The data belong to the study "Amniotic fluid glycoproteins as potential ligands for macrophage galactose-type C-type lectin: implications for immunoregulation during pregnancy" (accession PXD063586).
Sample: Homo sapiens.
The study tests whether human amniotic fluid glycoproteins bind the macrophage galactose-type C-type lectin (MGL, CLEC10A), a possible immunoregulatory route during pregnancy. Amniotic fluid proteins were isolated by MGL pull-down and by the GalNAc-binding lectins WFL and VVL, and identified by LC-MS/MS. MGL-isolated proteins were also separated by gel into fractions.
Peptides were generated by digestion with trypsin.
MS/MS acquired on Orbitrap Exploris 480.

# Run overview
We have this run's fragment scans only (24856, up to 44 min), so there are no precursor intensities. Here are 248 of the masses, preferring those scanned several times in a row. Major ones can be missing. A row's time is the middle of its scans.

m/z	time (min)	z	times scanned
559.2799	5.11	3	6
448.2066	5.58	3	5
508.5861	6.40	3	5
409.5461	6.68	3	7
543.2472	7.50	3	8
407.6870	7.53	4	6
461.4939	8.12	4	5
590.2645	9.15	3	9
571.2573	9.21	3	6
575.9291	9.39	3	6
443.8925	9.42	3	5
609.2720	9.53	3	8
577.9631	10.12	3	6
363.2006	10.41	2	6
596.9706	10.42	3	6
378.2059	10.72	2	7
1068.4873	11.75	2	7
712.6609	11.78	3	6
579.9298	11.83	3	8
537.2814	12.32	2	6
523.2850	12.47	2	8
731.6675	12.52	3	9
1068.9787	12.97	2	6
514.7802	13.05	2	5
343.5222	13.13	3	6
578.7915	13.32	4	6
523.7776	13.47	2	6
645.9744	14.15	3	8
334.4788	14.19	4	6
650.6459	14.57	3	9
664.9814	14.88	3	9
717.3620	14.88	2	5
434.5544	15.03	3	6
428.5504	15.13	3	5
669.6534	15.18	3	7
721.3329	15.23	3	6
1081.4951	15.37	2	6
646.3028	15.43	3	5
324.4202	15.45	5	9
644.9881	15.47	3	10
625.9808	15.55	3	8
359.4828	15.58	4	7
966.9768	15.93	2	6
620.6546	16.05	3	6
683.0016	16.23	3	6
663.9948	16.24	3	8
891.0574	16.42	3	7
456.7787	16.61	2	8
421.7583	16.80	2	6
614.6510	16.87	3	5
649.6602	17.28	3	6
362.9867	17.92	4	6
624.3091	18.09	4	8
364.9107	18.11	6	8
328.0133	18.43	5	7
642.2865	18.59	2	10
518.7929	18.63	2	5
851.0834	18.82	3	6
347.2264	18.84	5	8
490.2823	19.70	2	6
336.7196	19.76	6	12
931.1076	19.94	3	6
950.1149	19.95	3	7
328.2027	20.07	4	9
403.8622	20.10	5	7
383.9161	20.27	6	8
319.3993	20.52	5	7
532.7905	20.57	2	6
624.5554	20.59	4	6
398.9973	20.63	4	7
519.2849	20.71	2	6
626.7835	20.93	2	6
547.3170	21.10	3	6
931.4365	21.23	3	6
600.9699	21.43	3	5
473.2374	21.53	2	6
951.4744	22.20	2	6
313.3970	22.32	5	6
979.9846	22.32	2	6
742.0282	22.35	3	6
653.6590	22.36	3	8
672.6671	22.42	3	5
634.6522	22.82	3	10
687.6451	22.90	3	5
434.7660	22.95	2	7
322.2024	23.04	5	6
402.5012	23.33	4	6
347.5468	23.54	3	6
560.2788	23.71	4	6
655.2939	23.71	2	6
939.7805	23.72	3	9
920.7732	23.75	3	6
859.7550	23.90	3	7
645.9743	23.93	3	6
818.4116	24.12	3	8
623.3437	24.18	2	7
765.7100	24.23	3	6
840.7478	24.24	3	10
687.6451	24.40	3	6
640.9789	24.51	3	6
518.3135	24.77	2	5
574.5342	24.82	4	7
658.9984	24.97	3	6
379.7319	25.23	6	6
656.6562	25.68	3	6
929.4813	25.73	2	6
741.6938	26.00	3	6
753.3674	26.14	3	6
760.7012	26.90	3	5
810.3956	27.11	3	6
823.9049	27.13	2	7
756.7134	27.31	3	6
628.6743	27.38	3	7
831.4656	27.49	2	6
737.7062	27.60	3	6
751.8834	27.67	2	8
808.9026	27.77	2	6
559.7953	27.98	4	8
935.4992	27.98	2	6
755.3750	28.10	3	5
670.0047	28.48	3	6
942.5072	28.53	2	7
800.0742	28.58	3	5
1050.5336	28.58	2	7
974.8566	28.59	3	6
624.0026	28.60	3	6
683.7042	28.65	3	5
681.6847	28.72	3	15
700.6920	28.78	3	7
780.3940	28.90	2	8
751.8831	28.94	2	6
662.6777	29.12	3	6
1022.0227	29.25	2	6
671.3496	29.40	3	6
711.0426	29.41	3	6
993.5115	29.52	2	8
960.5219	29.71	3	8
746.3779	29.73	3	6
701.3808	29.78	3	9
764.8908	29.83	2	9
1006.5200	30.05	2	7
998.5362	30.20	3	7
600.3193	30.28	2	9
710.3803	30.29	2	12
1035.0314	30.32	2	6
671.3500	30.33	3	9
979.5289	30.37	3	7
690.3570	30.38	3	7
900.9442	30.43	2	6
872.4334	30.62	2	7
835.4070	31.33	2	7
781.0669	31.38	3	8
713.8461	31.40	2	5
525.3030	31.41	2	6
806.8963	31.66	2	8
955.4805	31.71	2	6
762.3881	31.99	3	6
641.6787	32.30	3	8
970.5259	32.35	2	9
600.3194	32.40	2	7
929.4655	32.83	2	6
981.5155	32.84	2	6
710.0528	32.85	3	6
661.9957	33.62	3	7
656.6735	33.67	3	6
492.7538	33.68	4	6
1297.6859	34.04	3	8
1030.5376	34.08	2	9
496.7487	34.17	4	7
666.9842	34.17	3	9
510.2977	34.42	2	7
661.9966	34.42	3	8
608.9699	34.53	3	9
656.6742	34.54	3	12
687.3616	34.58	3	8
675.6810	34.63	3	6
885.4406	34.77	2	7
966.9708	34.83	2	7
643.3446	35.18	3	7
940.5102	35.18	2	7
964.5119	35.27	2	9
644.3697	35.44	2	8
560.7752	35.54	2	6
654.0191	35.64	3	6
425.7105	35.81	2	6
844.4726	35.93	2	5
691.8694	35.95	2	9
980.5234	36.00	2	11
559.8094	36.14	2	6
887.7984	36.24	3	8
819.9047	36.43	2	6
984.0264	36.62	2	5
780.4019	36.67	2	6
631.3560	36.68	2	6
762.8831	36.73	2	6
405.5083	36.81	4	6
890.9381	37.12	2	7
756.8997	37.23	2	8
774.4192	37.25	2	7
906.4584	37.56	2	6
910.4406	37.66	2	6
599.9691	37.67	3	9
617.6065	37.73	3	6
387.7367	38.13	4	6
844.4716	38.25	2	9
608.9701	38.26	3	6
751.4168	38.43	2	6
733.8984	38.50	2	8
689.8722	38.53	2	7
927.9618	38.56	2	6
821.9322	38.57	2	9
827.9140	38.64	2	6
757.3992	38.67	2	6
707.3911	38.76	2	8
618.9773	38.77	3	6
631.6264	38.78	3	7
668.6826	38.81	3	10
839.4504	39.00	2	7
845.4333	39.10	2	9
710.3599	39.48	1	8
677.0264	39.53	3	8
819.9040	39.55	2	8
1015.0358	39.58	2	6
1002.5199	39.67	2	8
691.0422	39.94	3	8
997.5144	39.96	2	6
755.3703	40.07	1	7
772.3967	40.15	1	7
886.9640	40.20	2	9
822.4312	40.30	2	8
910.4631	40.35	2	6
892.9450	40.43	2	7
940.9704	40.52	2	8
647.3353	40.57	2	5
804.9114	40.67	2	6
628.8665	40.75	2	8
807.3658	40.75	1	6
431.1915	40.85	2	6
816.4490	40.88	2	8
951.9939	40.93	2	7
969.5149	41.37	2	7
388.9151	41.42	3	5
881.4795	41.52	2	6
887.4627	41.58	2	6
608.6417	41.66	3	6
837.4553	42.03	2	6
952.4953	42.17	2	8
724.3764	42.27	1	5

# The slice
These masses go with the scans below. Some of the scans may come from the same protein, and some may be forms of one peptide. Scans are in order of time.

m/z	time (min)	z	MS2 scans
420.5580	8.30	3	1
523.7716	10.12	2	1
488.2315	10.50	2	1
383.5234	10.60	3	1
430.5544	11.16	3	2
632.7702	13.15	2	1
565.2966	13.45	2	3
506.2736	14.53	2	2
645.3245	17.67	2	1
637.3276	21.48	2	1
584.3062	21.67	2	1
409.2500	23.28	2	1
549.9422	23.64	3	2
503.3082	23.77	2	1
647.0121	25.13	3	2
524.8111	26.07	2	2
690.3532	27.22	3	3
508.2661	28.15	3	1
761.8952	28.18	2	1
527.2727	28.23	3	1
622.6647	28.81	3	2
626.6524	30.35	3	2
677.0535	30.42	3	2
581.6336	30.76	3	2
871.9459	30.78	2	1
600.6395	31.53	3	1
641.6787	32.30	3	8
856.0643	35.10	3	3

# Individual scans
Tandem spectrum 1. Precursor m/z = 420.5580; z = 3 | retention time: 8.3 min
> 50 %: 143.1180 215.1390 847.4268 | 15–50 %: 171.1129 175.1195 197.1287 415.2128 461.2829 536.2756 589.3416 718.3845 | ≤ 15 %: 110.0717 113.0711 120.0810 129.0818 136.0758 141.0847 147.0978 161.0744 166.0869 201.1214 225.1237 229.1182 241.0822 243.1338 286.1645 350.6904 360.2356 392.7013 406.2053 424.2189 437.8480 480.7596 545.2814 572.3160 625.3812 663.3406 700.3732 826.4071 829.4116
Proposed peptide: AVEIEEQTK(+57.02)R [high, 90%]
From: Prolactin (PRL, P01236)
Peaks accounted for: 143.1180 a(2)+ | 171.1129 b(2)+ | 175.1195 y(1)+ | 201.1214 int VE-CO | 215.1390 int EI-CO | 225.1237 int EI-H2O | 229.1182 int VE | 243.1338 int EI | 350.6904 y(5)-H2O++ | 360.2356 y(2)+ | 415.2128 y(6)-H2O++ | 424.2189 y(6)++ | 461.2829 y(3)+ | 480.7596 y(7)++ | 536.2756 y(8)-H2O++ | 545.2814 y(8)++ | 572.3160 y(4)-NH3+ | 589.3416 y(4)+ | 700.3732 y(5)-H2O+ | 718.3845 y(5)+ | 829.4116 y(6)-H2O+ | 847.4268 y(6)+

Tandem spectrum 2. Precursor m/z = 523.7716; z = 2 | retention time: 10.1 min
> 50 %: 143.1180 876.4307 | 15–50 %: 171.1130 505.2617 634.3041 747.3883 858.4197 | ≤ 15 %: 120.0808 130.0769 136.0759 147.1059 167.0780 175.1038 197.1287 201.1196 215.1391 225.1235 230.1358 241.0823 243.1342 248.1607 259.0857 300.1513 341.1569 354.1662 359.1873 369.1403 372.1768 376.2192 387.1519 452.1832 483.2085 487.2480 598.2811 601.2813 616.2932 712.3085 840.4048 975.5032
Relative to scan 1, the neutral mass is about 213.12 Da lighter. Recurring here: scan 1's b(2)+. Moved by the same mass: scan 1's y(3)+ to 248.1607 (y(2)+ here), y(4)+ to 376.2192 (y(3)+ here), y(5)+ to 505.2617 (y(4)+ here), y(6)+ to 634.3041 (y(5)+ here).
Proposed peptide: AVEIEEQTK [very high, 99%]
From: Prolactin (PRL, P01236)
Peaks accounted for: 143.1180 a(2)+ | 171.1130 b(2)+ | 215.1391 int EI-CO | 225.1235 int EI-H2O | 243.1342 int EI | 248.1607 y(2)+ | 354.1662 int EIE-H2O | 369.1403 int EEQ-H2O | 372.1768 int EIE | 376.2192 y(3)+ | 387.1519 int EEQ | 487.2480 y(4)-H2O+ | 505.2617 y(4)+ | 616.2932 y(5)-H2O+ | 634.3041 y(5)+ | 747.3883 y(6)+ | 858.4197 y(7)-H2O+ | 876.4307 y(7)+ | 975.5032 y(8)+

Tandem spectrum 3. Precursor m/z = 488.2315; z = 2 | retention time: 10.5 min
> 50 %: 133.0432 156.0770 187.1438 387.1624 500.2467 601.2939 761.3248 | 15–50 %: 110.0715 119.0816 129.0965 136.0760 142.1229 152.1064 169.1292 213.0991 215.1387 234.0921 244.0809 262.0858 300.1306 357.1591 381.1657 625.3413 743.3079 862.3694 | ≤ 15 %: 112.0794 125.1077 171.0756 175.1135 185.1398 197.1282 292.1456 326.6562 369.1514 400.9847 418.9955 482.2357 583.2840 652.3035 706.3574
Proposed peptide: LTC(+57.02)TLSSGH [very high, 99%]
From: Immunoglobulin lambda variable 4-69 (IGLV4-69, A0A075B6H9) (or a close relative)
Peaks accounted for: 110.0715 Imm-H | 133.0432 Imm-C(cam) | 156.0770 y(1)+ | 187.1438 a(2)+ | 197.1282 b(2)-H2O+ | 213.0991 y(2)+ | 215.1387 b(2)+ | 234.0921 int TC(+57.02)-CO | 262.0858 int TC(+57.02) | 292.1456 y(6)-H2O++ | 300.1306 y(3)+ | 357.1591 b(3)-H2O+ | 369.1514 y(4)-H2O+ | 381.1657 y(7)++ | 387.1624 y(4)+ | 482.2357 y(5)-H2O+ | 500.2467 y(5)+ | 583.2840 y(6)-H2O+ | 601.2939 y(6)+ | 743.3079 y(7)-H2O+ | 761.3248 y(7)+ | 862.3694 y(8)+

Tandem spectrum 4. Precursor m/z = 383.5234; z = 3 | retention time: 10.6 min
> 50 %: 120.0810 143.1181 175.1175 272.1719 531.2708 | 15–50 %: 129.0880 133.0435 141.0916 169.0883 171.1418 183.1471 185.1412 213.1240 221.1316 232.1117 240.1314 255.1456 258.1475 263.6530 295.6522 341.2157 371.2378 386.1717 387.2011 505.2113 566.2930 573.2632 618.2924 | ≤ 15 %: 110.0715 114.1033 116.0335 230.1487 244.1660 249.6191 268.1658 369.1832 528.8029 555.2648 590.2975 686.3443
Proposed peptide: M(+15.99)K(+57.02)DGLC(+57.02)VPR [low, 40%]; else (+57.02)-M(+15.99)KDGLC(+57.02)VPR [very low, 25%]; else M(+15.99)KD(+57.02)GLC(+57.02)VPR [very low, 10%]; else anything else [very low, 25%]
From: Apolipoprotein M (APOM, O95445), if the peptide is right
Fragments explained for the first candidate: 133.0435 Imm-C(cam) | 175.1175 y(1)+ | 255.1456 y(2)-NH3+ | 272.1719 y(2)+ | 371.2378 y(3)+ | 505.2113 b(4)+ | 531.2708 y(4)+ | 590.2975 a(5)+ | 618.2924 b(5)+

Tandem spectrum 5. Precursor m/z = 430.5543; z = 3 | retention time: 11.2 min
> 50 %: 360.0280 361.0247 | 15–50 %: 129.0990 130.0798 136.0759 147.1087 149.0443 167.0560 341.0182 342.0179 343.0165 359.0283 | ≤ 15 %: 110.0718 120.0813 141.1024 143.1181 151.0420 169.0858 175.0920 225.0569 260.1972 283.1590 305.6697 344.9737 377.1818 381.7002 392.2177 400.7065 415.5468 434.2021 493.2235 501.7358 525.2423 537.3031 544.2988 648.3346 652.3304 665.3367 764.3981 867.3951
Proposed peptide: DSHK(+57.02)IDNYLK [low, 40%]; else DSH(+57.02)KIDNYLK [very low, 35%]; else anything else [very low, 25%]
From: Prolactin (PRL, P01236), if the peptide is right
Fragments explained for the first candidate: 110.0718 Imm-H | 136.0759 Imm-Y | 260.1972 y(2)+ | 377.1818 b(6)++ | 434.2021 b(7)++ | 525.2423 b(4)+ | 537.3031 y(4)+ | 544.2988 y(8)++ | 652.3304 y(5)+ | 867.3951 b(7)+

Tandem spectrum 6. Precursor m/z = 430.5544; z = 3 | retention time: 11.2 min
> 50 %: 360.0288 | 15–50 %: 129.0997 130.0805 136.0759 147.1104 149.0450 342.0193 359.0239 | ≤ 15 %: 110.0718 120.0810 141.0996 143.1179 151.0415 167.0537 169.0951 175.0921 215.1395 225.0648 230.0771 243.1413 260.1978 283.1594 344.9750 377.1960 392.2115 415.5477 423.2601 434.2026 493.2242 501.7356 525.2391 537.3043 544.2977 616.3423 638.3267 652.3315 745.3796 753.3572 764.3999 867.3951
Proposed peptide: DSHK(+57.02)IDNYLK [low, 40%]; else DSH(+57.02)KIDNYLK [very low, 35%]; else anything else [very low, 25%]
From: Prolactin (PRL, P01236), if the peptide is right
Fragments explained for the first candidate: 110.0718 Imm-H | 136.0759 Imm-Y | 147.1104 y(1)+ | 260.1978 y(2)+ | 392.2115 y(9)+++ | 423.2601 y(3)+ | 434.2026 b(7)++ | 525.2391 b(4)+ | 537.3043 y(4)+ | 544.2977 y(8)++ | 638.3267 b(5)+ | 652.3315 y(5)+ | 753.3572 b(6)+ | 867.3951 b(7)+

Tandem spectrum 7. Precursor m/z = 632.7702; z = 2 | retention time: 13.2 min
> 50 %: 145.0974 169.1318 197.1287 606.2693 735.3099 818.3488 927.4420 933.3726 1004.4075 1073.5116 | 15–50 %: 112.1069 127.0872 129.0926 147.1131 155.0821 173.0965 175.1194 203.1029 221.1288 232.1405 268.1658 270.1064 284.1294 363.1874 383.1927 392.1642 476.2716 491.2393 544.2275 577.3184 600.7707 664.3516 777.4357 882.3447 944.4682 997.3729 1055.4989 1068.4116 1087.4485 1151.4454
Proposed peptide: (+26.02)-LGADM(+15.99)EDVC(+57.02)GR [high, 85%]; else anything else [very low, 15%]
From: Apolipoprotein E (APOE, P02649)
Peaks accounted for: 169.1318 a(2)+ | 175.1194 y(1)+ | 197.1287 b(2)+ | 232.1405 y(2)+ | 268.1658 b(3)+ | 383.1927 b(4)+ | 491.2393 y(4)+ | 600.7707 precursor-CH4SO++ | 606.2693 y(5)+ | 735.3099 y(6)+ | 818.3488 y(7)-CH4SO+ | 882.3447 y(7)+ | 933.3726 y(8)-CH4SO+ | 997.3729 y(8)+ | 1004.4075 y(9)-CH4SO+ | 1068.4116 y(9)+

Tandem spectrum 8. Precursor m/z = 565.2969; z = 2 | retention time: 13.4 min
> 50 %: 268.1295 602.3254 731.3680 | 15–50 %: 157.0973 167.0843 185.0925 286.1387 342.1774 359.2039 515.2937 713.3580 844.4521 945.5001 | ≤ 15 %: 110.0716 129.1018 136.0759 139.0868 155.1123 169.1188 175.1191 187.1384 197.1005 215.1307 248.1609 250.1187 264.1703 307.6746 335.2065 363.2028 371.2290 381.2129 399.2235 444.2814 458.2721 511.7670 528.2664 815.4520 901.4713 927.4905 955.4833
Proposed peptide: (+26.02)-ASTLESGVPSR [high, 90%]
Peaks accounted for: 157.0973 a(2)+ | 167.0843 b(2)-H2O+ | 175.1191 y(1)+ | 185.0925 b(2)+ | 268.1295 b(3)-H2O+ | 286.1387 b(3)+ | 342.1774 y(3)-NH3+ | 359.2039 y(3)+ | 371.2290 a(4)+ | 381.2129 b(4)-H2O+ | 399.2235 b(4)+ | 458.2721 y(4)+ | 515.2937 y(5)+ | 528.2664 b(5)+ | 602.3254 y(6)+ | 713.3580 y(7)-H2O+ | 731.3680 y(7)+ | 844.4521 y(8)+ | 927.4905 y(9)-H2O+ | 945.5001 y(9)+

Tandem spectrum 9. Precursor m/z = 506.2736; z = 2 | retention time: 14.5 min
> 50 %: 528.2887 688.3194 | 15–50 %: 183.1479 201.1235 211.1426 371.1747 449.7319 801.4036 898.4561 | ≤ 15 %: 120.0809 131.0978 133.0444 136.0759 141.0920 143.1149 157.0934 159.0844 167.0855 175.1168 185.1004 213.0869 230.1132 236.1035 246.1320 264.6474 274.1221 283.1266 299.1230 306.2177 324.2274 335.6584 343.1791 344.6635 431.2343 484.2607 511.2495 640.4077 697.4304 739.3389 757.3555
Proposed peptide: LPIC(+57.02)PGGAAR [very high, 99%]
From: Prolactin (PRL, P01236)
Peaks accounted for: 133.0444 Imm-C(cam) | 175.1168 y(1)+ | 183.1479 a(2)+ | 211.1426 b(2)+ | 264.6474 y(6)++ | 274.1221 int IC(+57.02) | 306.2177 b(3)-H2O+ | 324.2274 b(3)+ | 344.6635 y(7)++ | 371.1747 int PIC(+57.02) | 431.2343 y(5)+ | 449.7319 y(9)++ | 484.2607 b(4)+ | 528.2887 y(6)+ | 688.3194 y(7)+ | 801.4036 y(8)+ | 898.4561 y(9)+

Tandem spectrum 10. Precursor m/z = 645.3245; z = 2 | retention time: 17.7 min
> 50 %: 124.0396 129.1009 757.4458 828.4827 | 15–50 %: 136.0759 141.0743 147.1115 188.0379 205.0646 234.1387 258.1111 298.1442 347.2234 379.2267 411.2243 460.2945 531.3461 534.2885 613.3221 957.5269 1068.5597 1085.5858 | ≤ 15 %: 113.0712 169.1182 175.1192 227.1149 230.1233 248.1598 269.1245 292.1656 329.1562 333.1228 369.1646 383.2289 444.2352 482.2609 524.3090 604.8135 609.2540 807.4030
Proposed peptide: GM(+15.99)QEAPEAILSK [very high, 99%]
From: Prolactin (PRL, P01236)
Peaks accounted for: 129.1009 y(1)-H2O+ | 147.1115 y(1)+ | 205.0646 b(2)+ | 269.1245 b(3)-CH4SO+ | 333.1228 b(3)+ | 379.2267 y(7)++ | 411.2243 int PEAI | 524.3090 int PEAIL | 531.3461 y(5)+ | 534.2885 y(10)-H2O++ | 613.3221 precursor-CH4SO++ | 757.4458 y(7)+ | 828.4827 y(8)+ | 957.5269 y(9)+ | 1068.5597 y(10)-NH3+ | 1085.5858 y(10)+

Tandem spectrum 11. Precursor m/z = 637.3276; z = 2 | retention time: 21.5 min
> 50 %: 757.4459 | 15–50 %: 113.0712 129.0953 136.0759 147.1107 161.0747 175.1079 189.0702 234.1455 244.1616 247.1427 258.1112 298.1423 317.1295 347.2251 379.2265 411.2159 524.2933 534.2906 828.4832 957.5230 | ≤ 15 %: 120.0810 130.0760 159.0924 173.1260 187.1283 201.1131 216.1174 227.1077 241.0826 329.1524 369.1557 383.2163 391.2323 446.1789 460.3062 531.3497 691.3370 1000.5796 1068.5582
Against scan 10, the neutral mass is about 15.99 Da lighter. Recurring here: scan 10's y(1)+, y(5)+, y(7)+, y(7)++, y(8)+ and y(9)+. Shifted by that mass: scan 10's b(2)+ to 189.0702, b(3)+ to 317.1295.
Proposed peptide: GMQEAPEAILSK [very high, 99%]
From: Prolactin (PRL, P01236)
Peaks accounted for: 147.1107 y(1)+ | 161.0747 a(2)+ | 189.0702 b(2)+ | 234.1455 y(2)+ | 298.1423 int EAP | 317.1295 b(3)+ | 347.2251 y(3)+ | 379.2265 y(7)++ | 446.1789 b(4)+ | 460.3062 y(4)+ | 531.3497 y(5)+ | 534.2906 y(10)-H2O++ | 757.4459 y(7)+ | 828.4832 y(8)+ | 957.5230 y(9)+ | 1068.5582 y(10)-NH3+

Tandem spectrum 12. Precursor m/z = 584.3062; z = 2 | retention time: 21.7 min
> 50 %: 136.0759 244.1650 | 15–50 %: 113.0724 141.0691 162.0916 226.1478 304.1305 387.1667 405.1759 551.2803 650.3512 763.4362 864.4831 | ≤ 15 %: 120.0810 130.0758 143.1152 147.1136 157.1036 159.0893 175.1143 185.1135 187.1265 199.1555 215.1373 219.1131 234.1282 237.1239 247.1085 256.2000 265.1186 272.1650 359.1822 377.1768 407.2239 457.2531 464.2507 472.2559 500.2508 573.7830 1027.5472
Proposed peptide: (+26.02)-GGYTLVSGYPK [high, 90%]
From: Hemopexin (HPX, P02790)
Peaks accounted for: 113.0724 a(2)+ | 136.0759 Imm-Y | 147.1136 y(1)+ | 215.1373 int TL | 237.1239 int YT-CO | 244.1650 y(2)+ | 247.1085 int YT-H2O | 265.1186 int YT | 304.1305 b(3)+ | 387.1667 b(4)-H2O+ | 405.1759 b(4)+ | 407.2239 y(3)+ | 464.2507 y(4)+ | 500.2508 b(5)-H2O+ | 551.2803 y(5)+ | 650.3512 y(6)+ | 763.4362 y(7)+ | 864.4831 y(8)+ | 1027.5472 y(9)+

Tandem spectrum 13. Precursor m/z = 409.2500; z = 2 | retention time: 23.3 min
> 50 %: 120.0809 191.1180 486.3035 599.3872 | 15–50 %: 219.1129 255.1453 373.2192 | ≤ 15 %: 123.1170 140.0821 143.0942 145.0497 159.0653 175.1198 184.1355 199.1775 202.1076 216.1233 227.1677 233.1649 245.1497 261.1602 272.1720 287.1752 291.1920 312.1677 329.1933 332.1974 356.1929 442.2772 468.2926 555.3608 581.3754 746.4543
Proposed peptide: AFLLTPR [very high, 99%]
From: Apolipoprotein M (APOM, O95445)
Peaks accounted for: 120.0809 Imm-F | 175.1198 y(1)+ | 191.1180 a(2)+ | 219.1129 b(2)+ | 233.1649 int FL-CO | 255.1453 y(2)-NH3+ | 261.1602 int FL | 272.1720 y(2)+ | 291.1920 y(5)-H2O++ | 332.1974 b(3)+ | 356.1929 y(3)-NH3+ | 373.2192 y(3)+ | 468.2926 y(4)-H2O+ | 486.3035 y(4)+ | 581.3754 y(5)-H2O+ | 599.3872 y(5)+ | 746.4543 y(6)+

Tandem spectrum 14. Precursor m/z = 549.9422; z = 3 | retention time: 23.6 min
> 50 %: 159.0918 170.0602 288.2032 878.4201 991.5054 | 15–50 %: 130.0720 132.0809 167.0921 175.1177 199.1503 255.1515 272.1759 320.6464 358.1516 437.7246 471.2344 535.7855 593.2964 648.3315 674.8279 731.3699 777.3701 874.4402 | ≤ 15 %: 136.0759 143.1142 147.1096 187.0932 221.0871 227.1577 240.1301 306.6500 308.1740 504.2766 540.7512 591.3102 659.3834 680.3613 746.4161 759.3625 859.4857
Proposed peptide: WIYH(+57.02)LTEGSTDLR [high, 90%]
From: Apolipoprotein M (APOM, O95445)
Peaks accounted for: 136.0759 Imm-Y | 159.0918 Imm-W | 175.1177 y(1)+ | 272.1759 a(2)+ | 288.2032 y(2)+ | 308.1740 int H(+57.02)L | 358.1516 int YH(+57.02) | 471.2344 int IYH(+57.02) | 504.2766 y(4)+ | 591.3102 y(5)+ | 593.2964 y(10)++ | 648.3315 y(6)+ | 674.8279 y(11)++ | 731.3699 y(12)++ | 759.3625 y(7)-H2O+ | 777.3701 y(7)+ | 878.4201 y(8)+ | 991.5054 y(9)+

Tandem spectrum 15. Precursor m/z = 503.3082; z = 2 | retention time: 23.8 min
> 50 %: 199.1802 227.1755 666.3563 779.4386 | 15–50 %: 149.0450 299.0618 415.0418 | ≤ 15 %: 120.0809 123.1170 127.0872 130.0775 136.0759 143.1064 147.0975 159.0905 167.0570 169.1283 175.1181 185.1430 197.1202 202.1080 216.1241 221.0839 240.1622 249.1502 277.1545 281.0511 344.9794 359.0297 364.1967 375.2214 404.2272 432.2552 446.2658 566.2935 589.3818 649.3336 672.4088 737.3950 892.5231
Proposed peptide: LLIYGASIR [high, 85%]; else anything else [very low, 15%]
From: Immunoglobulin kappa variable 3D-15 (IGKV3D-15, A0A087WSY6)
Peaks accounted for: 136.0759 Imm-Y | 175.1181 y(1)+ | 199.1802 a(2)+ | 227.1755 b(2)+ | 277.1545 int IY | 446.2658 y(4)+ | 649.3336 y(6)-NH3+ | 666.3563 y(6)+ | 779.4386 y(7)+ | 892.5231 y(8)+

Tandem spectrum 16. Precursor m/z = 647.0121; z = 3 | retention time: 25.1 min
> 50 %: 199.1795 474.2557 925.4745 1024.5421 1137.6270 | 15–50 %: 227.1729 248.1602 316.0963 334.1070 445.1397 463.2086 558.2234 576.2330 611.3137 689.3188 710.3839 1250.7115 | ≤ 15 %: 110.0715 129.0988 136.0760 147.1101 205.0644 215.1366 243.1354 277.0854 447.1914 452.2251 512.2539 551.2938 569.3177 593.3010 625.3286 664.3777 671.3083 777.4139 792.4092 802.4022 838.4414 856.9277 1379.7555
Proposed peptide: LLEGM(+15.99)ELIVSQVHPETK [very high, 99%]
From: Prolactin (PRL, P01236)
Peaks accounted for: 110.0715 Imm-H | 199.1795 a(2)+ | 205.0644 int GM(+15.99) | 227.1729 b(2)+ | 243.1354 int LE | 248.1602 y(2)+ | 277.0854 int M(+15.99)E | 316.0963 int EGM(+15.99)-H2O | 334.1070 int EGM(+15.99) | 447.1914 int LEGM(+15.99) | 452.2251 int SQVH | 474.2557 y(4)+ | 569.3177 y(10)++ | 593.3010 y(5)-H2O+ | 611.3137 y(5)+ | 671.3083 b(6)-H2O+ | 689.3188 b(6)+ | 710.3839 y(6)+ | 792.4092 y(14)++ | 802.4022 b(7)+ | 838.4414 y(7)+ | 856.9277 y(15)++ | 925.4745 y(8)+ | 1024.5421 y(9)+ | 1137.6270 y(10)+ | 1250.7115 y(11)+ | 1379.7555 y(12)+

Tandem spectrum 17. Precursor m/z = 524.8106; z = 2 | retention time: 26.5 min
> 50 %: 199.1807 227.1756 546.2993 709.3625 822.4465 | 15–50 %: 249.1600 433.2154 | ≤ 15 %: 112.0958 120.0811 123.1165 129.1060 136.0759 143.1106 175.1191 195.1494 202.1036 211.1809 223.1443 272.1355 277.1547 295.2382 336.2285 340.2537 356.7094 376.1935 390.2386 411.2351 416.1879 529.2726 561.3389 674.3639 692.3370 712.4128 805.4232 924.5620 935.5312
Proposed peptide: ILLYRGADK [moderate, 80%]; else anything else [very low, 20%]
From: SH3 and multiple ankyrin repeat domains protein 1 (SHANK1, Q9Y566), if the peptide is right
Peaks accounted for: 136.0759 Imm-Y | 199.1807 a(2)+ | 227.1756 b(2)+ | 249.1600 int LY-CO | 277.1547 int LY | 390.2386 int LLY | 529.2726 y(5)-NH3+ | 546.2993 y(5)+ | 692.3370 y(6)-NH3+ | 709.3625 y(6)+ | 805.4232 y(7)-NH3+ | 822.4465 y(7)+ | 935.5312 y(8)+

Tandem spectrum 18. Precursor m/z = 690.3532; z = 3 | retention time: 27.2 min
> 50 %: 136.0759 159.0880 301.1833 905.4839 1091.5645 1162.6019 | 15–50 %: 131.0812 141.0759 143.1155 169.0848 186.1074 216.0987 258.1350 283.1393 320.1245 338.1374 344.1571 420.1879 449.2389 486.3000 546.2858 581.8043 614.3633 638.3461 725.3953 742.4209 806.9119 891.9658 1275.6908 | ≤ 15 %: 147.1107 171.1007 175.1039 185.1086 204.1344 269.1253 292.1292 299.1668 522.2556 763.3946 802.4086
Proposed peptide: ASQGISSYLAWYQQK(+57.02)PGK [moderate, 75%]; else anything else [very low, 25%]
From: Immunoglobulin kappa variable 1-8 (IGKV1-8, A0A0C4DH67) (or a close relative), if the peptide is right
Peaks accounted for: 131.0812 a(2)+ | 136.0759 Imm-Y | 147.1107 y(1)+ | 204.1344 y(2)+ | 216.0987 int SQ | 269.1253 b(3)-H2O+ | 292.1292 int YQ | 320.1245 int SSY-H2O | 338.1374 int SSY | 344.1571 b(4)+ | 420.1879 int YQQ | 486.3000 y(4)+ | 546.2858 y(8)++ | 581.8043 y(9)++ | 614.3633 y(5)+ | 638.3461 y(10)++ | 725.3953 y(6)-NH3+ | 742.4209 y(6)+ | 763.3946 y(12)++ | 806.9119 y(13)++ | 891.9658 y(15)++ | 905.4839 y(7)+ | 1091.5645 y(8)+ | 1162.6019 y(9)+ | 1275.6908 y(10)+

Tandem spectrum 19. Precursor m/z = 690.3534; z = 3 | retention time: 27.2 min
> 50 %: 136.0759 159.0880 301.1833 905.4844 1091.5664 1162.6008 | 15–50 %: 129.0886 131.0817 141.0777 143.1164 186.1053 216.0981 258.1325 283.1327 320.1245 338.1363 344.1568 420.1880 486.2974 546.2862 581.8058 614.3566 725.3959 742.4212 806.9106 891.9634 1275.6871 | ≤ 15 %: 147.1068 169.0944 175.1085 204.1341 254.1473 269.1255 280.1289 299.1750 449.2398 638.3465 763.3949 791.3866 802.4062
Proposed peptide: ASQGISSYLAWYQQK(+57.02)PGK [moderate, 75%]; else anything else [very low, 25%]
From: Immunoglobulin kappa variable 1-8 (IGKV1-8, A0A0C4DH67) (or a close relative), if the peptide is right
Peaks accounted for: 131.0817 a(2)+ | 136.0759 Imm-Y | 204.1341 y(2)+ | 216.0981 int SQ | 269.1255 b(3)-H2O+ | 299.1750 y(5)-NH3++ | 320.1245 int SSY-H2O | 338.1363 int SSY | 344.1568 b(4)+ | 420.1880 int YQQ | 546.2862 y(8)++ | 581.8058 y(9)++ | 614.3566 y(5)+ | 638.3465 y(10)++ | 725.3959 y(6)-NH3+ | 742.4212 y(6)+ | 763.3949 y(12)++ | 806.9106 y(13)++ | 891.9634 y(15)++ | 905.4844 y(7)+ | 1091.5664 y(8)+ | 1162.6008 y(9)+ | 1275.6871 y(10)+

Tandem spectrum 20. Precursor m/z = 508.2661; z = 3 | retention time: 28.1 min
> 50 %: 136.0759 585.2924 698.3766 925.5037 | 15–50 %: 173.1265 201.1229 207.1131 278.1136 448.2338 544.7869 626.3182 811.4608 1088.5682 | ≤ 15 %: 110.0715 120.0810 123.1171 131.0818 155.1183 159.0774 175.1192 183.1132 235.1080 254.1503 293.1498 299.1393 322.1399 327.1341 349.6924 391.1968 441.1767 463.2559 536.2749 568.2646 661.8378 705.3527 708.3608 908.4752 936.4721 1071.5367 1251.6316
Proposed peptide: LSAYYNLLHC(+57.02)LR [very high, 99%]
From: Prolactin (PRL, P01236)
Peaks accounted for: 110.0715 Imm-H | 131.0818 int SA-CO | 136.0759 Imm-Y | 159.0774 int SA | 173.1265 a(2)+ | 175.1192 y(1)+ | 183.1132 b(2)-H2O+ | 201.1229 b(2)+ | 207.1131 int AY-CO | 235.1080 int AY | 254.1503 b(3)-H2O+ | 278.1136 int YN | 293.1498 y(4)++ | 299.1393 int YY-CO | 322.1399 int SAY | 327.1341 int YY | 349.6924 y(5)++ | 391.1968 int YNL | 441.1767 int YYN | 448.2338 y(3)+ | 463.2559 y(7)++ | 536.2749 y(8)-NH3++ | 544.7869 y(8)++ | 568.2646 y(4)-NH3+ | 585.2924 y(4)+ | 626.3182 y(9)++ | 661.8378 y(10)++ | 698.3766 y(5)+ | 705.3527 y(11)++ | 811.4608 y(6)+ | 908.4752 y(7)-NH3+ | 925.5037 y(7)+ | 1071.5367 y(8)-NH3+ | 1088.5682 y(8)+ | 1251.6316 y(9)+

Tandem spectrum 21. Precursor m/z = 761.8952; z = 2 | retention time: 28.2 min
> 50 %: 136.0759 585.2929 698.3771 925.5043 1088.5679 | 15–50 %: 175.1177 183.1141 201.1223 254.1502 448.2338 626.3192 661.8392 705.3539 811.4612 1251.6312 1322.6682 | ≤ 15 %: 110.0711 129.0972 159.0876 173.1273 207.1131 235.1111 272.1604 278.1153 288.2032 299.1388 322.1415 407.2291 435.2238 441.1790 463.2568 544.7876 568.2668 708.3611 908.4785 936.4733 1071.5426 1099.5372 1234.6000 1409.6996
Same neutral mass as scan 20, at another charge and at about the same time. Recurring here: that scan's y(7)+, y(7)++, y(8)+, y(8)++, y(9)+, y(9)++, y(10)++ and y(11)++.
Proposed peptide: LSAYYNLLHC(+57.02)LR [very high, 99%]
From: Prolactin (PRL, P01236)
Peaks accounted for: 110.0711 Imm-H | 136.0759 Imm-Y | 173.1273 a(2)+ | 175.1177 y(1)+ | 183.1141 b(2)-H2O+ | 201.1223 b(2)+ | 254.1502 b(3)-H2O+ | 272.1604 b(3)+ | 278.1153 int YN | 288.2032 y(2)+ | 322.1415 int SAY | 407.2291 a(4)+ | 435.2238 b(4)+ | 441.1790 int YYN | 448.2338 y(3)+ | 463.2568 y(7)++ | 544.7876 y(8)++ | 568.2668 y(4)-NH3+ | 585.2929 y(4)+ | 626.3192 y(9)++ | 661.8392 y(10)++ | 698.3771 y(5)+ | 705.3539 y(11)++ | 811.4612 y(6)+ | 908.4785 y(7)-NH3+ | 925.5043 y(7)+ | 1071.5426 y(8)-NH3+ | 1088.5679 y(8)+ | 1234.6000 y(9)-NH3+ | 1251.6312 y(9)+ | 1322.6682 y(10)+ | 1409.6996 y(11)+

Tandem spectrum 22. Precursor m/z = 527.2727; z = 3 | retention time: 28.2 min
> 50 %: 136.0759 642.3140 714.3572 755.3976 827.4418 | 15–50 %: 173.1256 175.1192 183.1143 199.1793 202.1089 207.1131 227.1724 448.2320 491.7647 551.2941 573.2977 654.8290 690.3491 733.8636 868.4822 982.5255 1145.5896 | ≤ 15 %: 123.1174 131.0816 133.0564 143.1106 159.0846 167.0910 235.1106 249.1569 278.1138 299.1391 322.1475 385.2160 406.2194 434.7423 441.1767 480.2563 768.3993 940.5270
Against scan 20, the neutral mass is about 57.02 Da heavier. Shared peaks include scan 20's y(1)+ and y(3)+. Moved by the same mass, divided by the ion's charge: scan 20's y(4)+ to 642.3140, y(5)+ to 755.3976, y(6)+ to 868.4822, y(7)+ to 982.5255, y(7)++ to 491.7647.
Proposed peptide: LSAYYNLLH(+57.02)C(+57.02)LR [high, 90%]
From: Prolactin (PRL, P01236)
Peaks accounted for: 136.0759 Imm-Y | 173.1256 a(2)+ | 175.1192 y(1)+ | 183.1143 b(2)-H2O+ | 278.1138 int YN | 434.7423 y(6)++ | 441.1767 int YYN | 448.2320 y(3)+ | 491.7647 y(7)++ | 573.2977 y(8)++ | 642.3140 y(4)+ | 654.8290 y(9)++ | 690.3491 y(10)++ | 733.8636 y(11)++ | 755.3976 y(5)+ | 868.4822 y(6)+ | 982.5255 y(7)+ | 1145.5896 y(8)+

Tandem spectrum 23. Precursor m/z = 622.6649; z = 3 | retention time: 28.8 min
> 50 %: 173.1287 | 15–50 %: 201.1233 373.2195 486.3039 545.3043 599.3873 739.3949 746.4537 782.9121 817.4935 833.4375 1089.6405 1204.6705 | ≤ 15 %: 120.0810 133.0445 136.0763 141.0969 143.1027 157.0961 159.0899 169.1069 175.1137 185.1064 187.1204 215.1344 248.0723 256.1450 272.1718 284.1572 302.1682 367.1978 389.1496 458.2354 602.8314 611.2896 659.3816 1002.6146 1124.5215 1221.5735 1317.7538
Compared with scan 13, the neutral mass is about 1048.49 Da heavier. Shared peaks include scan 13's y(2)+, y(3)+, y(4)+, y(5)+ and y(6)+.
Proposed peptide: SLTSC(+57.02)LDSK(+57.02)AFLLTPR [high, 90%]
From: Apolipoprotein M (APOM, O95445)
Peaks accounted for: 120.0810 Imm-F | 133.0445 Imm-C(cam) | 173.1287 a(2)+ | 201.1233 b(2)+ | 248.0723 int SC(+57.02) | 272.1718 y(2)+ | 284.1572 b(3)-H2O+ | 302.1682 b(3)+ | 373.2195 y(3)+ | 389.1496 int C(+57.02)LD | 486.3039 y(4)+ | 599.3873 y(5)+ | 659.3816 y(11)++ | 739.3949 y(12)++ | 746.4537 y(6)+ | 782.9121 y(13)++ | 817.4935 y(7)+ | 833.4375 y(14)++ | 1002.6146 y(8)+ | 1089.6405 y(9)+ | 1204.6705 y(10)+ | 1317.7538 y(11)+

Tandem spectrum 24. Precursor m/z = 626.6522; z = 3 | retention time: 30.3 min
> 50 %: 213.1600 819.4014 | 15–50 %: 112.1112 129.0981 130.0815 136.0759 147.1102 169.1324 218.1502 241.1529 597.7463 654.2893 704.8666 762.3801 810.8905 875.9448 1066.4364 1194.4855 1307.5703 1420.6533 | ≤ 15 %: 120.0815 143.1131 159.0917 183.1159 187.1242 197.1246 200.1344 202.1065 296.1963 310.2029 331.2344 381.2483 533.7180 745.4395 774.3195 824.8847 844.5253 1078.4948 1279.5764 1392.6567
Proposed peptide: (+26.02)-TLNDMRQEYEQLIAK [moderate, 70%]; else anything else [very low, 30%]
From: Keratin, type I cytoskeletal 9 (KRT9, P35527) (or a close relative), a common contaminant, if the peptide is right
Peaks accounted for: 136.0759 Imm-Y | 213.1600 a(2)+ | 218.1502 y(2)+ | 241.1529 b(2)+ | 331.2344 y(3)+ | 704.8666 y(11)++ | 762.3801 y(12)++ | 810.8905 y(13)-NH3++ | 819.4014 y(13)++ | 875.9448 y(14)++

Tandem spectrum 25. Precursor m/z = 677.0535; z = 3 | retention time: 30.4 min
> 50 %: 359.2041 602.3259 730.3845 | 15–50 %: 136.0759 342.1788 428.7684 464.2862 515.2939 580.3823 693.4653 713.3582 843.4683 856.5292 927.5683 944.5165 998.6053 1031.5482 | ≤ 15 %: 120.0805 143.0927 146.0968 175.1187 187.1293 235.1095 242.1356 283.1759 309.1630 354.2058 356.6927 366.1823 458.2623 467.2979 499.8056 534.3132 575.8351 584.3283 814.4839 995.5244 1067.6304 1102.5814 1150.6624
Proposed peptide: APK(+57.02)LLIYAASTLQSGVPSR [low, 55%]; else (+57.02)-APKLLIYAASTLQSGVPSR [very low, 15%]; else anything else [very low, 30%]
From: Immunoglobulin kappa variable 1-8 (IGKV1-8, A0A0C4DH67) (or a close relative), if the peptide is right
Fragments explained for the first candidate: 136.0759 Imm-Y | 175.1187 y(1)+ | 235.1095 int YA | 283.1759 int PK(+57.02) | 342.1788 y(3)-NH3+ | 356.6927 y(7)-H2O++ | 359.2041 y(3)+ | 428.7684 b(7)++ | 464.2862 b(8)++ | 467.2979 b(4)+ | 499.8056 b(9)++ | 515.2939 y(5)+ | 534.3132 b(10)-H2O++ | 580.3823 b(5)+ | 602.3259 y(6)+ | 693.4653 b(6)+ | 713.3582 y(7)-NH3+ | 730.3845 y(7)+ | 843.4683 y(8)+ | 856.5292 b(7)+ | 927.5683 b(8)+ | 944.5165 y(9)+ | 998.6053 b(9)+ | 1031.5482 y(10)+ | 1067.6304 b(10)-H2O+ | 1102.5814 y(11)+

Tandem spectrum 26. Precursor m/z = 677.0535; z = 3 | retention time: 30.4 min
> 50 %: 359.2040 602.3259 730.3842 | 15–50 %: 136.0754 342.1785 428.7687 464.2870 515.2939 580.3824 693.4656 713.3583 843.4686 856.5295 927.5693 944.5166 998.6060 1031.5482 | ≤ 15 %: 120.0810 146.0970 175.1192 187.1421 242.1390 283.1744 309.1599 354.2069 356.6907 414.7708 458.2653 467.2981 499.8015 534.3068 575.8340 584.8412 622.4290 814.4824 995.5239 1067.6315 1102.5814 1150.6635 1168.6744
Proposed peptide: APK(+57.02)LLIYAASTLQSGVPSR [low, 50%]; else (+57.02)-APKLLIYAASTLQSGVPSR [very low, 20%]; else anything else [very low, 30%]
From: Immunoglobulin kappa variable 1-8 (IGKV1-8, A0A0C4DH67) (or a close relative), if the peptide is right
Fragments explained for the first candidate: 136.0754 Imm-Y | 175.1192 y(1)+ | 283.1744 int PK(+57.02) | 342.1785 y(3)-NH3+ | 356.6907 y(7)-H2O++ | 359.2040 y(3)+ | 428.7687 b(7)++ | 464.2870 b(8)++ | 467.2981 b(4)+ | 499.8015 b(9)++ | 515.2939 y(5)+ | 580.3824 b(5)+ | 584.8412 b(11)-H2O++ | 602.3259 y(6)+ | 622.4290 int PK(+57.02)LLI | 693.4656 b(6)+ | 713.3583 y(7)-NH3+ | 730.3842 y(7)+ | 843.4686 y(8)+ | 856.5295 b(7)+ | 927.5693 b(8)+ | 944.5166 y(9)+ | 998.6060 b(9)+ | 1031.5482 y(10)+ | 1067.6315 b(10)-H2O+ | 1102.5814 y(11)+ | 1168.6744 b(11)-H2O+

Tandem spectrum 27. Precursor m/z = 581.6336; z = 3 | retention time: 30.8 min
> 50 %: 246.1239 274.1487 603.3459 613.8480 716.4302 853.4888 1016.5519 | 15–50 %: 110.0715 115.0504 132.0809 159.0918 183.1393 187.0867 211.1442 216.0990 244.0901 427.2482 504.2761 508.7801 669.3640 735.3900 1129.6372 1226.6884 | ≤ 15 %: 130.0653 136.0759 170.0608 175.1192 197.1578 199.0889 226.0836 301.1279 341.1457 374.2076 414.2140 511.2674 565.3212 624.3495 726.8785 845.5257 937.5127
Proposed peptide: SWNEPLYHLVTEVR [very high, 98%]
From: Prolactin (PRL, P01236)
Peaks accounted for: 110.0715 Imm-H | 136.0759 Imm-Y | 159.0918 Imm-W | 175.1192 y(1)+ | 211.1442 int PL | 246.1239 a(2)+ | 301.1279 int WN | 341.1457 int NEP | 374.2076 int PLY | 414.2140 int LYH | 427.2482 y(7)++ | 504.2761 y(4)+ | 508.7801 y(8)++ | 511.2674 int PLYH | 565.3212 y(9)++ | 603.3459 y(5)+ | 613.8480 y(10)++ | 624.3495 int PLYHL | 669.3640 y(11)-H2O++ | 716.4302 y(6)+ | 726.8785 y(12)-NH3++ | 735.3900 y(12)++ | 853.4888 y(7)+ | 1016.5519 y(8)+ | 1129.6372 y(9)+ | 1226.6884 y(10)+

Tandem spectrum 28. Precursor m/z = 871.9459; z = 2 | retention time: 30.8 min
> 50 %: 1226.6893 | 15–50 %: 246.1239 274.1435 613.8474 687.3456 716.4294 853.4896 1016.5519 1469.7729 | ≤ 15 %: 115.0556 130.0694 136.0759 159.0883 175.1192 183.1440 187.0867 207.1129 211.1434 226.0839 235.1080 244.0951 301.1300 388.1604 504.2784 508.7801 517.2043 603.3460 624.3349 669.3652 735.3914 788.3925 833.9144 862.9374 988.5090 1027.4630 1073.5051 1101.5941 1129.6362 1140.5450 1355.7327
Same neutral mass as scan 27, in a different charge state and at about the same time. The peaks in common include scan 27's y(6)+, y(7)+, y(8)+, y(8)++, y(9)+, y(10)+, y(10)++ and y(12)++.
Proposed peptide: SWNEPLYHLVTEVR [very high, 99%]
From: Prolactin (PRL, P01236)
Peaks accounted for: 136.0759 Imm-Y | 175.1192 y(1)+ | 211.1434 int PL | 226.0839 int NE-H2O | 244.0951 int NE | 246.1239 a(2)+ | 301.1300 int WN | 388.1604 b(3)+ | 504.2784 y(4)+ | 508.7801 y(8)++ | 517.2043 b(4)+ | 603.3460 y(5)+ | 613.8474 y(10)++ | 669.3652 y(11)-H2O++ | 716.4294 y(6)+ | 735.3914 y(12)++ | 853.4896 y(7)+ | 862.9374 precursor-H2O++ | 1016.5519 y(8)+ | 1027.4630 b(8)+ | 1129.6362 y(9)+ | 1140.5450 b(9)+ | 1226.6893 y(10)+ | 1355.7327 y(11)+ | 1469.7729 y(12)+
Likely also present: YAASSYLSLTPEQWK, charge 2, m/z 872.43; its peaks: 235.1080 b(2)+ | 687.3456 y(5)+ | 788.3925 y(6)+ | 988.5090 y(8)+ | 1101.5941 y(9)+

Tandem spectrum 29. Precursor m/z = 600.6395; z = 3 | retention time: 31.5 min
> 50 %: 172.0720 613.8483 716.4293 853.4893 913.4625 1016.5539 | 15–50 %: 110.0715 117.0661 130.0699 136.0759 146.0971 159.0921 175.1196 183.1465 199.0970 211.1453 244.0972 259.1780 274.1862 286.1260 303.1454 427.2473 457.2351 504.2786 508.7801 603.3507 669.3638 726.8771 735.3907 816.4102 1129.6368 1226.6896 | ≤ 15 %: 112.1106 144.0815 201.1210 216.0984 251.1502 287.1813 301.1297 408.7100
Relative to scan 27, this peptide measures about 57.02 Da heavier. The peaks in common include that scan's y(7)+, y(7)++, y(8)+, y(8)++, y(9)+, y(10)+, y(10)++ and y(12)++.
Proposed peptide: (+57.02)-SWNEPLYHLVTEVR [moderate, 70%]; else anything else [very low, 30%]
From: Prolactin (PRL, P01236), if the peptide is right
Peaks accounted for: 110.0715 Imm-H | 117.0661 a(1)+ | 136.0759 Imm-Y | 159.0921 Imm-W | 175.1196 y(1)+ | 211.1453 int PL | 251.1502 int HL | 274.1862 y(2)+ | 301.1297 int WN | 303.1454 a(2)+ | 427.2473 y(7)++ | 504.2786 y(4)+ | 508.7801 y(8)++ | 603.3507 y(5)+ | 613.8483 y(10)++ | 669.3638 y(11)-H2O++ | 716.4293 y(6)+ | 726.8771 y(12)-NH3++ | 735.3907 y(12)++ | 853.4893 y(7)+ | 1016.5539 y(8)+ | 1129.6368 y(9)+ | 1226.6896 y(10)+

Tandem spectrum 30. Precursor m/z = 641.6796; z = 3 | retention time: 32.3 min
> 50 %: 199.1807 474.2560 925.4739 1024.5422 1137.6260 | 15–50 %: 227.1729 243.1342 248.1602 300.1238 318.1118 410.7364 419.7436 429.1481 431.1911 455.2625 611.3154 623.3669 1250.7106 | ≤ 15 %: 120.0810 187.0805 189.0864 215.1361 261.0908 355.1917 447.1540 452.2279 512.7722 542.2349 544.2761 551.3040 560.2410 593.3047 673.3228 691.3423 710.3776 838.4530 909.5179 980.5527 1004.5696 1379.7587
Relative to scan 16, the neutral mass is about 16.00 Da lighter. Recurring here: scan 16's y(4)+, y(5)+, y(6)+, y(8)+, y(9)+, y(10)+, y(11)+ and y(12)+. Shifted by that mass: that scan's b(6)+ to 673.3228.
Proposed peptide: LLEGMELIVSQVHPETK [very high, 99%]
From: Prolactin (PRL, P01236)
Peaks accounted for: 199.1807 a(2)+ | 227.1729 b(2)+ | 243.1342 int LE | 248.1602 y(2)+ | 261.0908 int ME | 318.1118 int EGM | 447.1540 int EGME | 452.2279 int SQVH | 474.2560 y(4)+ | 512.7722 y(9)++ | 544.2761 b(5)+ | 593.3047 y(5)-H2O+ | 611.3154 y(5)+ | 673.3228 b(6)+ | 710.3776 y(6)+ | 925.4739 y(8)+ | 980.5527 b(9)-H2O+ | 1024.5422 y(9)+ | 1137.6260 y(10)+ | 1250.7106 y(11)+ | 1379.7587 y(12)+

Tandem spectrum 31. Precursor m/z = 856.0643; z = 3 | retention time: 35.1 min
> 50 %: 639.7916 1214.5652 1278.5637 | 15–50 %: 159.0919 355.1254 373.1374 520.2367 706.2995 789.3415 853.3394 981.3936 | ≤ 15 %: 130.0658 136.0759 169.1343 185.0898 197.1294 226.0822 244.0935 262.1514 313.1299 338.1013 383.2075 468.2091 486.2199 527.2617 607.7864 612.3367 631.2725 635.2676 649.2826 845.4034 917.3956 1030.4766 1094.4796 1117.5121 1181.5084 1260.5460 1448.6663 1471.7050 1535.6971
Proposed peptide: ENEIYPVWSGLPSLQM(+15.99)ADEESR [very high, 99%]
From: Prolactin (PRL, P01236)
Peaks accounted for: 136.0759 Imm-Y | 159.0919 Imm-W | 169.1343 int PV-CO | 197.1294 int PV | 226.0822 b(2)-H2O+ | 244.0935 b(2)+ | 262.1514 y(2)+ | 355.1254 b(3)-H2O+ | 373.1374 b(3)+ | 383.2075 int PVW | 468.2091 b(4)-H2O+ | 486.2199 b(4)+ | 520.2367 y(4)+ | 527.2617 int PVWSG | 607.7864 y(11)-CH4SO++ | 631.2725 b(5)-H2O+ | 635.2676 y(5)+ | 639.7916 y(11)++ | 649.2826 b(5)+ | 706.2995 y(6)+ | 789.3415 y(7)-CH4SO+ | 845.4034 b(7)+ | 853.3394 y(7)+ | 917.3956 y(8)-CH4SO+ | 981.3936 y(8)+ | 1030.4766 y(9)-CH4SO+ | 1094.4796 y(9)+ | 1117.5121 y(10)-CH4SO+ | 1181.5084 y(10)+ | 1214.5652 y(11)-CH4SO+ | 1260.5460 y(11)-H2O+ | 1278.5637 y(11)+ | 1448.6663 y(13)+ | 1471.7050 y(14)-CH4SO+ | 1535.6971 y(14)+

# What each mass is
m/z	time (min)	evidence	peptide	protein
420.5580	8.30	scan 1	AVEIEEQTK(+57.02)R	PRL
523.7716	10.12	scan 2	AVEIEEQTK	PRL
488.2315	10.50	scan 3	LTC(+57.02)TLSSGH	IGLV4-69 (or a close relative)
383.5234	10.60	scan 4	M(+15.99)K(+57.02)DGLC(+57.02)VPR (only a guess)	APOM, if the peptide is right
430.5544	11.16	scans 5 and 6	DSHK(+57.02)IDNYLK (only a guess)	PRL, if the peptide is right
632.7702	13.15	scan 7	(+26.02)-LGADM(+15.99)EDVC(+57.02)GR	APOE
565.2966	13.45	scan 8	(+26.02)-ASTLESGVPSR	-
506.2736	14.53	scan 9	LPIC(+57.02)PGGAAR	PRL
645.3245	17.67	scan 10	GM(+15.99)QEAPEAILSK	PRL
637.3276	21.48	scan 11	GMQEAPEAILSK	PRL
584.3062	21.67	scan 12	(+26.02)-GGYTLVSGYPK	HPX
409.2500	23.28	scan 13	AFLLTPR	APOM
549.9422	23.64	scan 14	WIYH(+57.02)LTEGSTDLR	APOM
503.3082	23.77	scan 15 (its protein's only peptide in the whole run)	LLIYGASIR	IGKV3D-15 (rests on one peptide)
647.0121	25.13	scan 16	LLEGM(+15.99)ELIVSQVHPETK	PRL
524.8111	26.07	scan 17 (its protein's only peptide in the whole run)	ILLYRGADK (uncertain)	SHANK1, if the peptide is right (rests on one peptide)
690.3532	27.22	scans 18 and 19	ASQGISSYLAWYQQK(+57.02)PGK (uncertain)	IGKV1-8 (or a close relative), if the peptide is right
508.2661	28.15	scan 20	LSAYYNLLHC(+57.02)LR	PRL
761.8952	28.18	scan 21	LSAYYNLLHC(+57.02)LR	PRL
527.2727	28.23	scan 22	LSAYYNLLH(+57.02)C(+57.02)LR	PRL
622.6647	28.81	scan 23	SLTSC(+57.02)LDSK(+57.02)AFLLTPR	APOM
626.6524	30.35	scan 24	(+26.02)-TLNDMRQEYEQLIAK (uncertain)	KRT9 (or a close relative), a contaminant, if the peptide is right
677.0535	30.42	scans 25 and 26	APK(+57.02)LLIYAASTLQSGVPSR (uncertain)	IGKV1-8 (or a close relative), if the peptide is right
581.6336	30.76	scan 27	SWNEPLYHLVTEVR	PRL
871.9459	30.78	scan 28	SWNEPLYHLVTEVR	PRL
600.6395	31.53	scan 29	(+57.02)-SWNEPLYHLVTEVR (uncertain)	PRL, if the peptide is right
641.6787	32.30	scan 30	LLEGMELIVSQVHPETK	PRL
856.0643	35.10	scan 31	ENEIYPVWSGLPSLQM(+15.99)ADEESR	PRL

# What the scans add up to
- Scans 1, 2, 9, 10, 11, 16, 20, 21, 22, 27, 28, 30 and 31: 8 peptides of Prolactin (PRL, P01236). These scans cover residues 29-38 and 118-204 of its 227 residues. Scans 5, 6 and 29 may belong here too.
- Scans 13, 14 and 23: 3 peptides of Apolipoprotein M (APOM, O95445). These scans cover residues 100-112 and 163-178 of its 188 residues. Scan 4 may belong here too.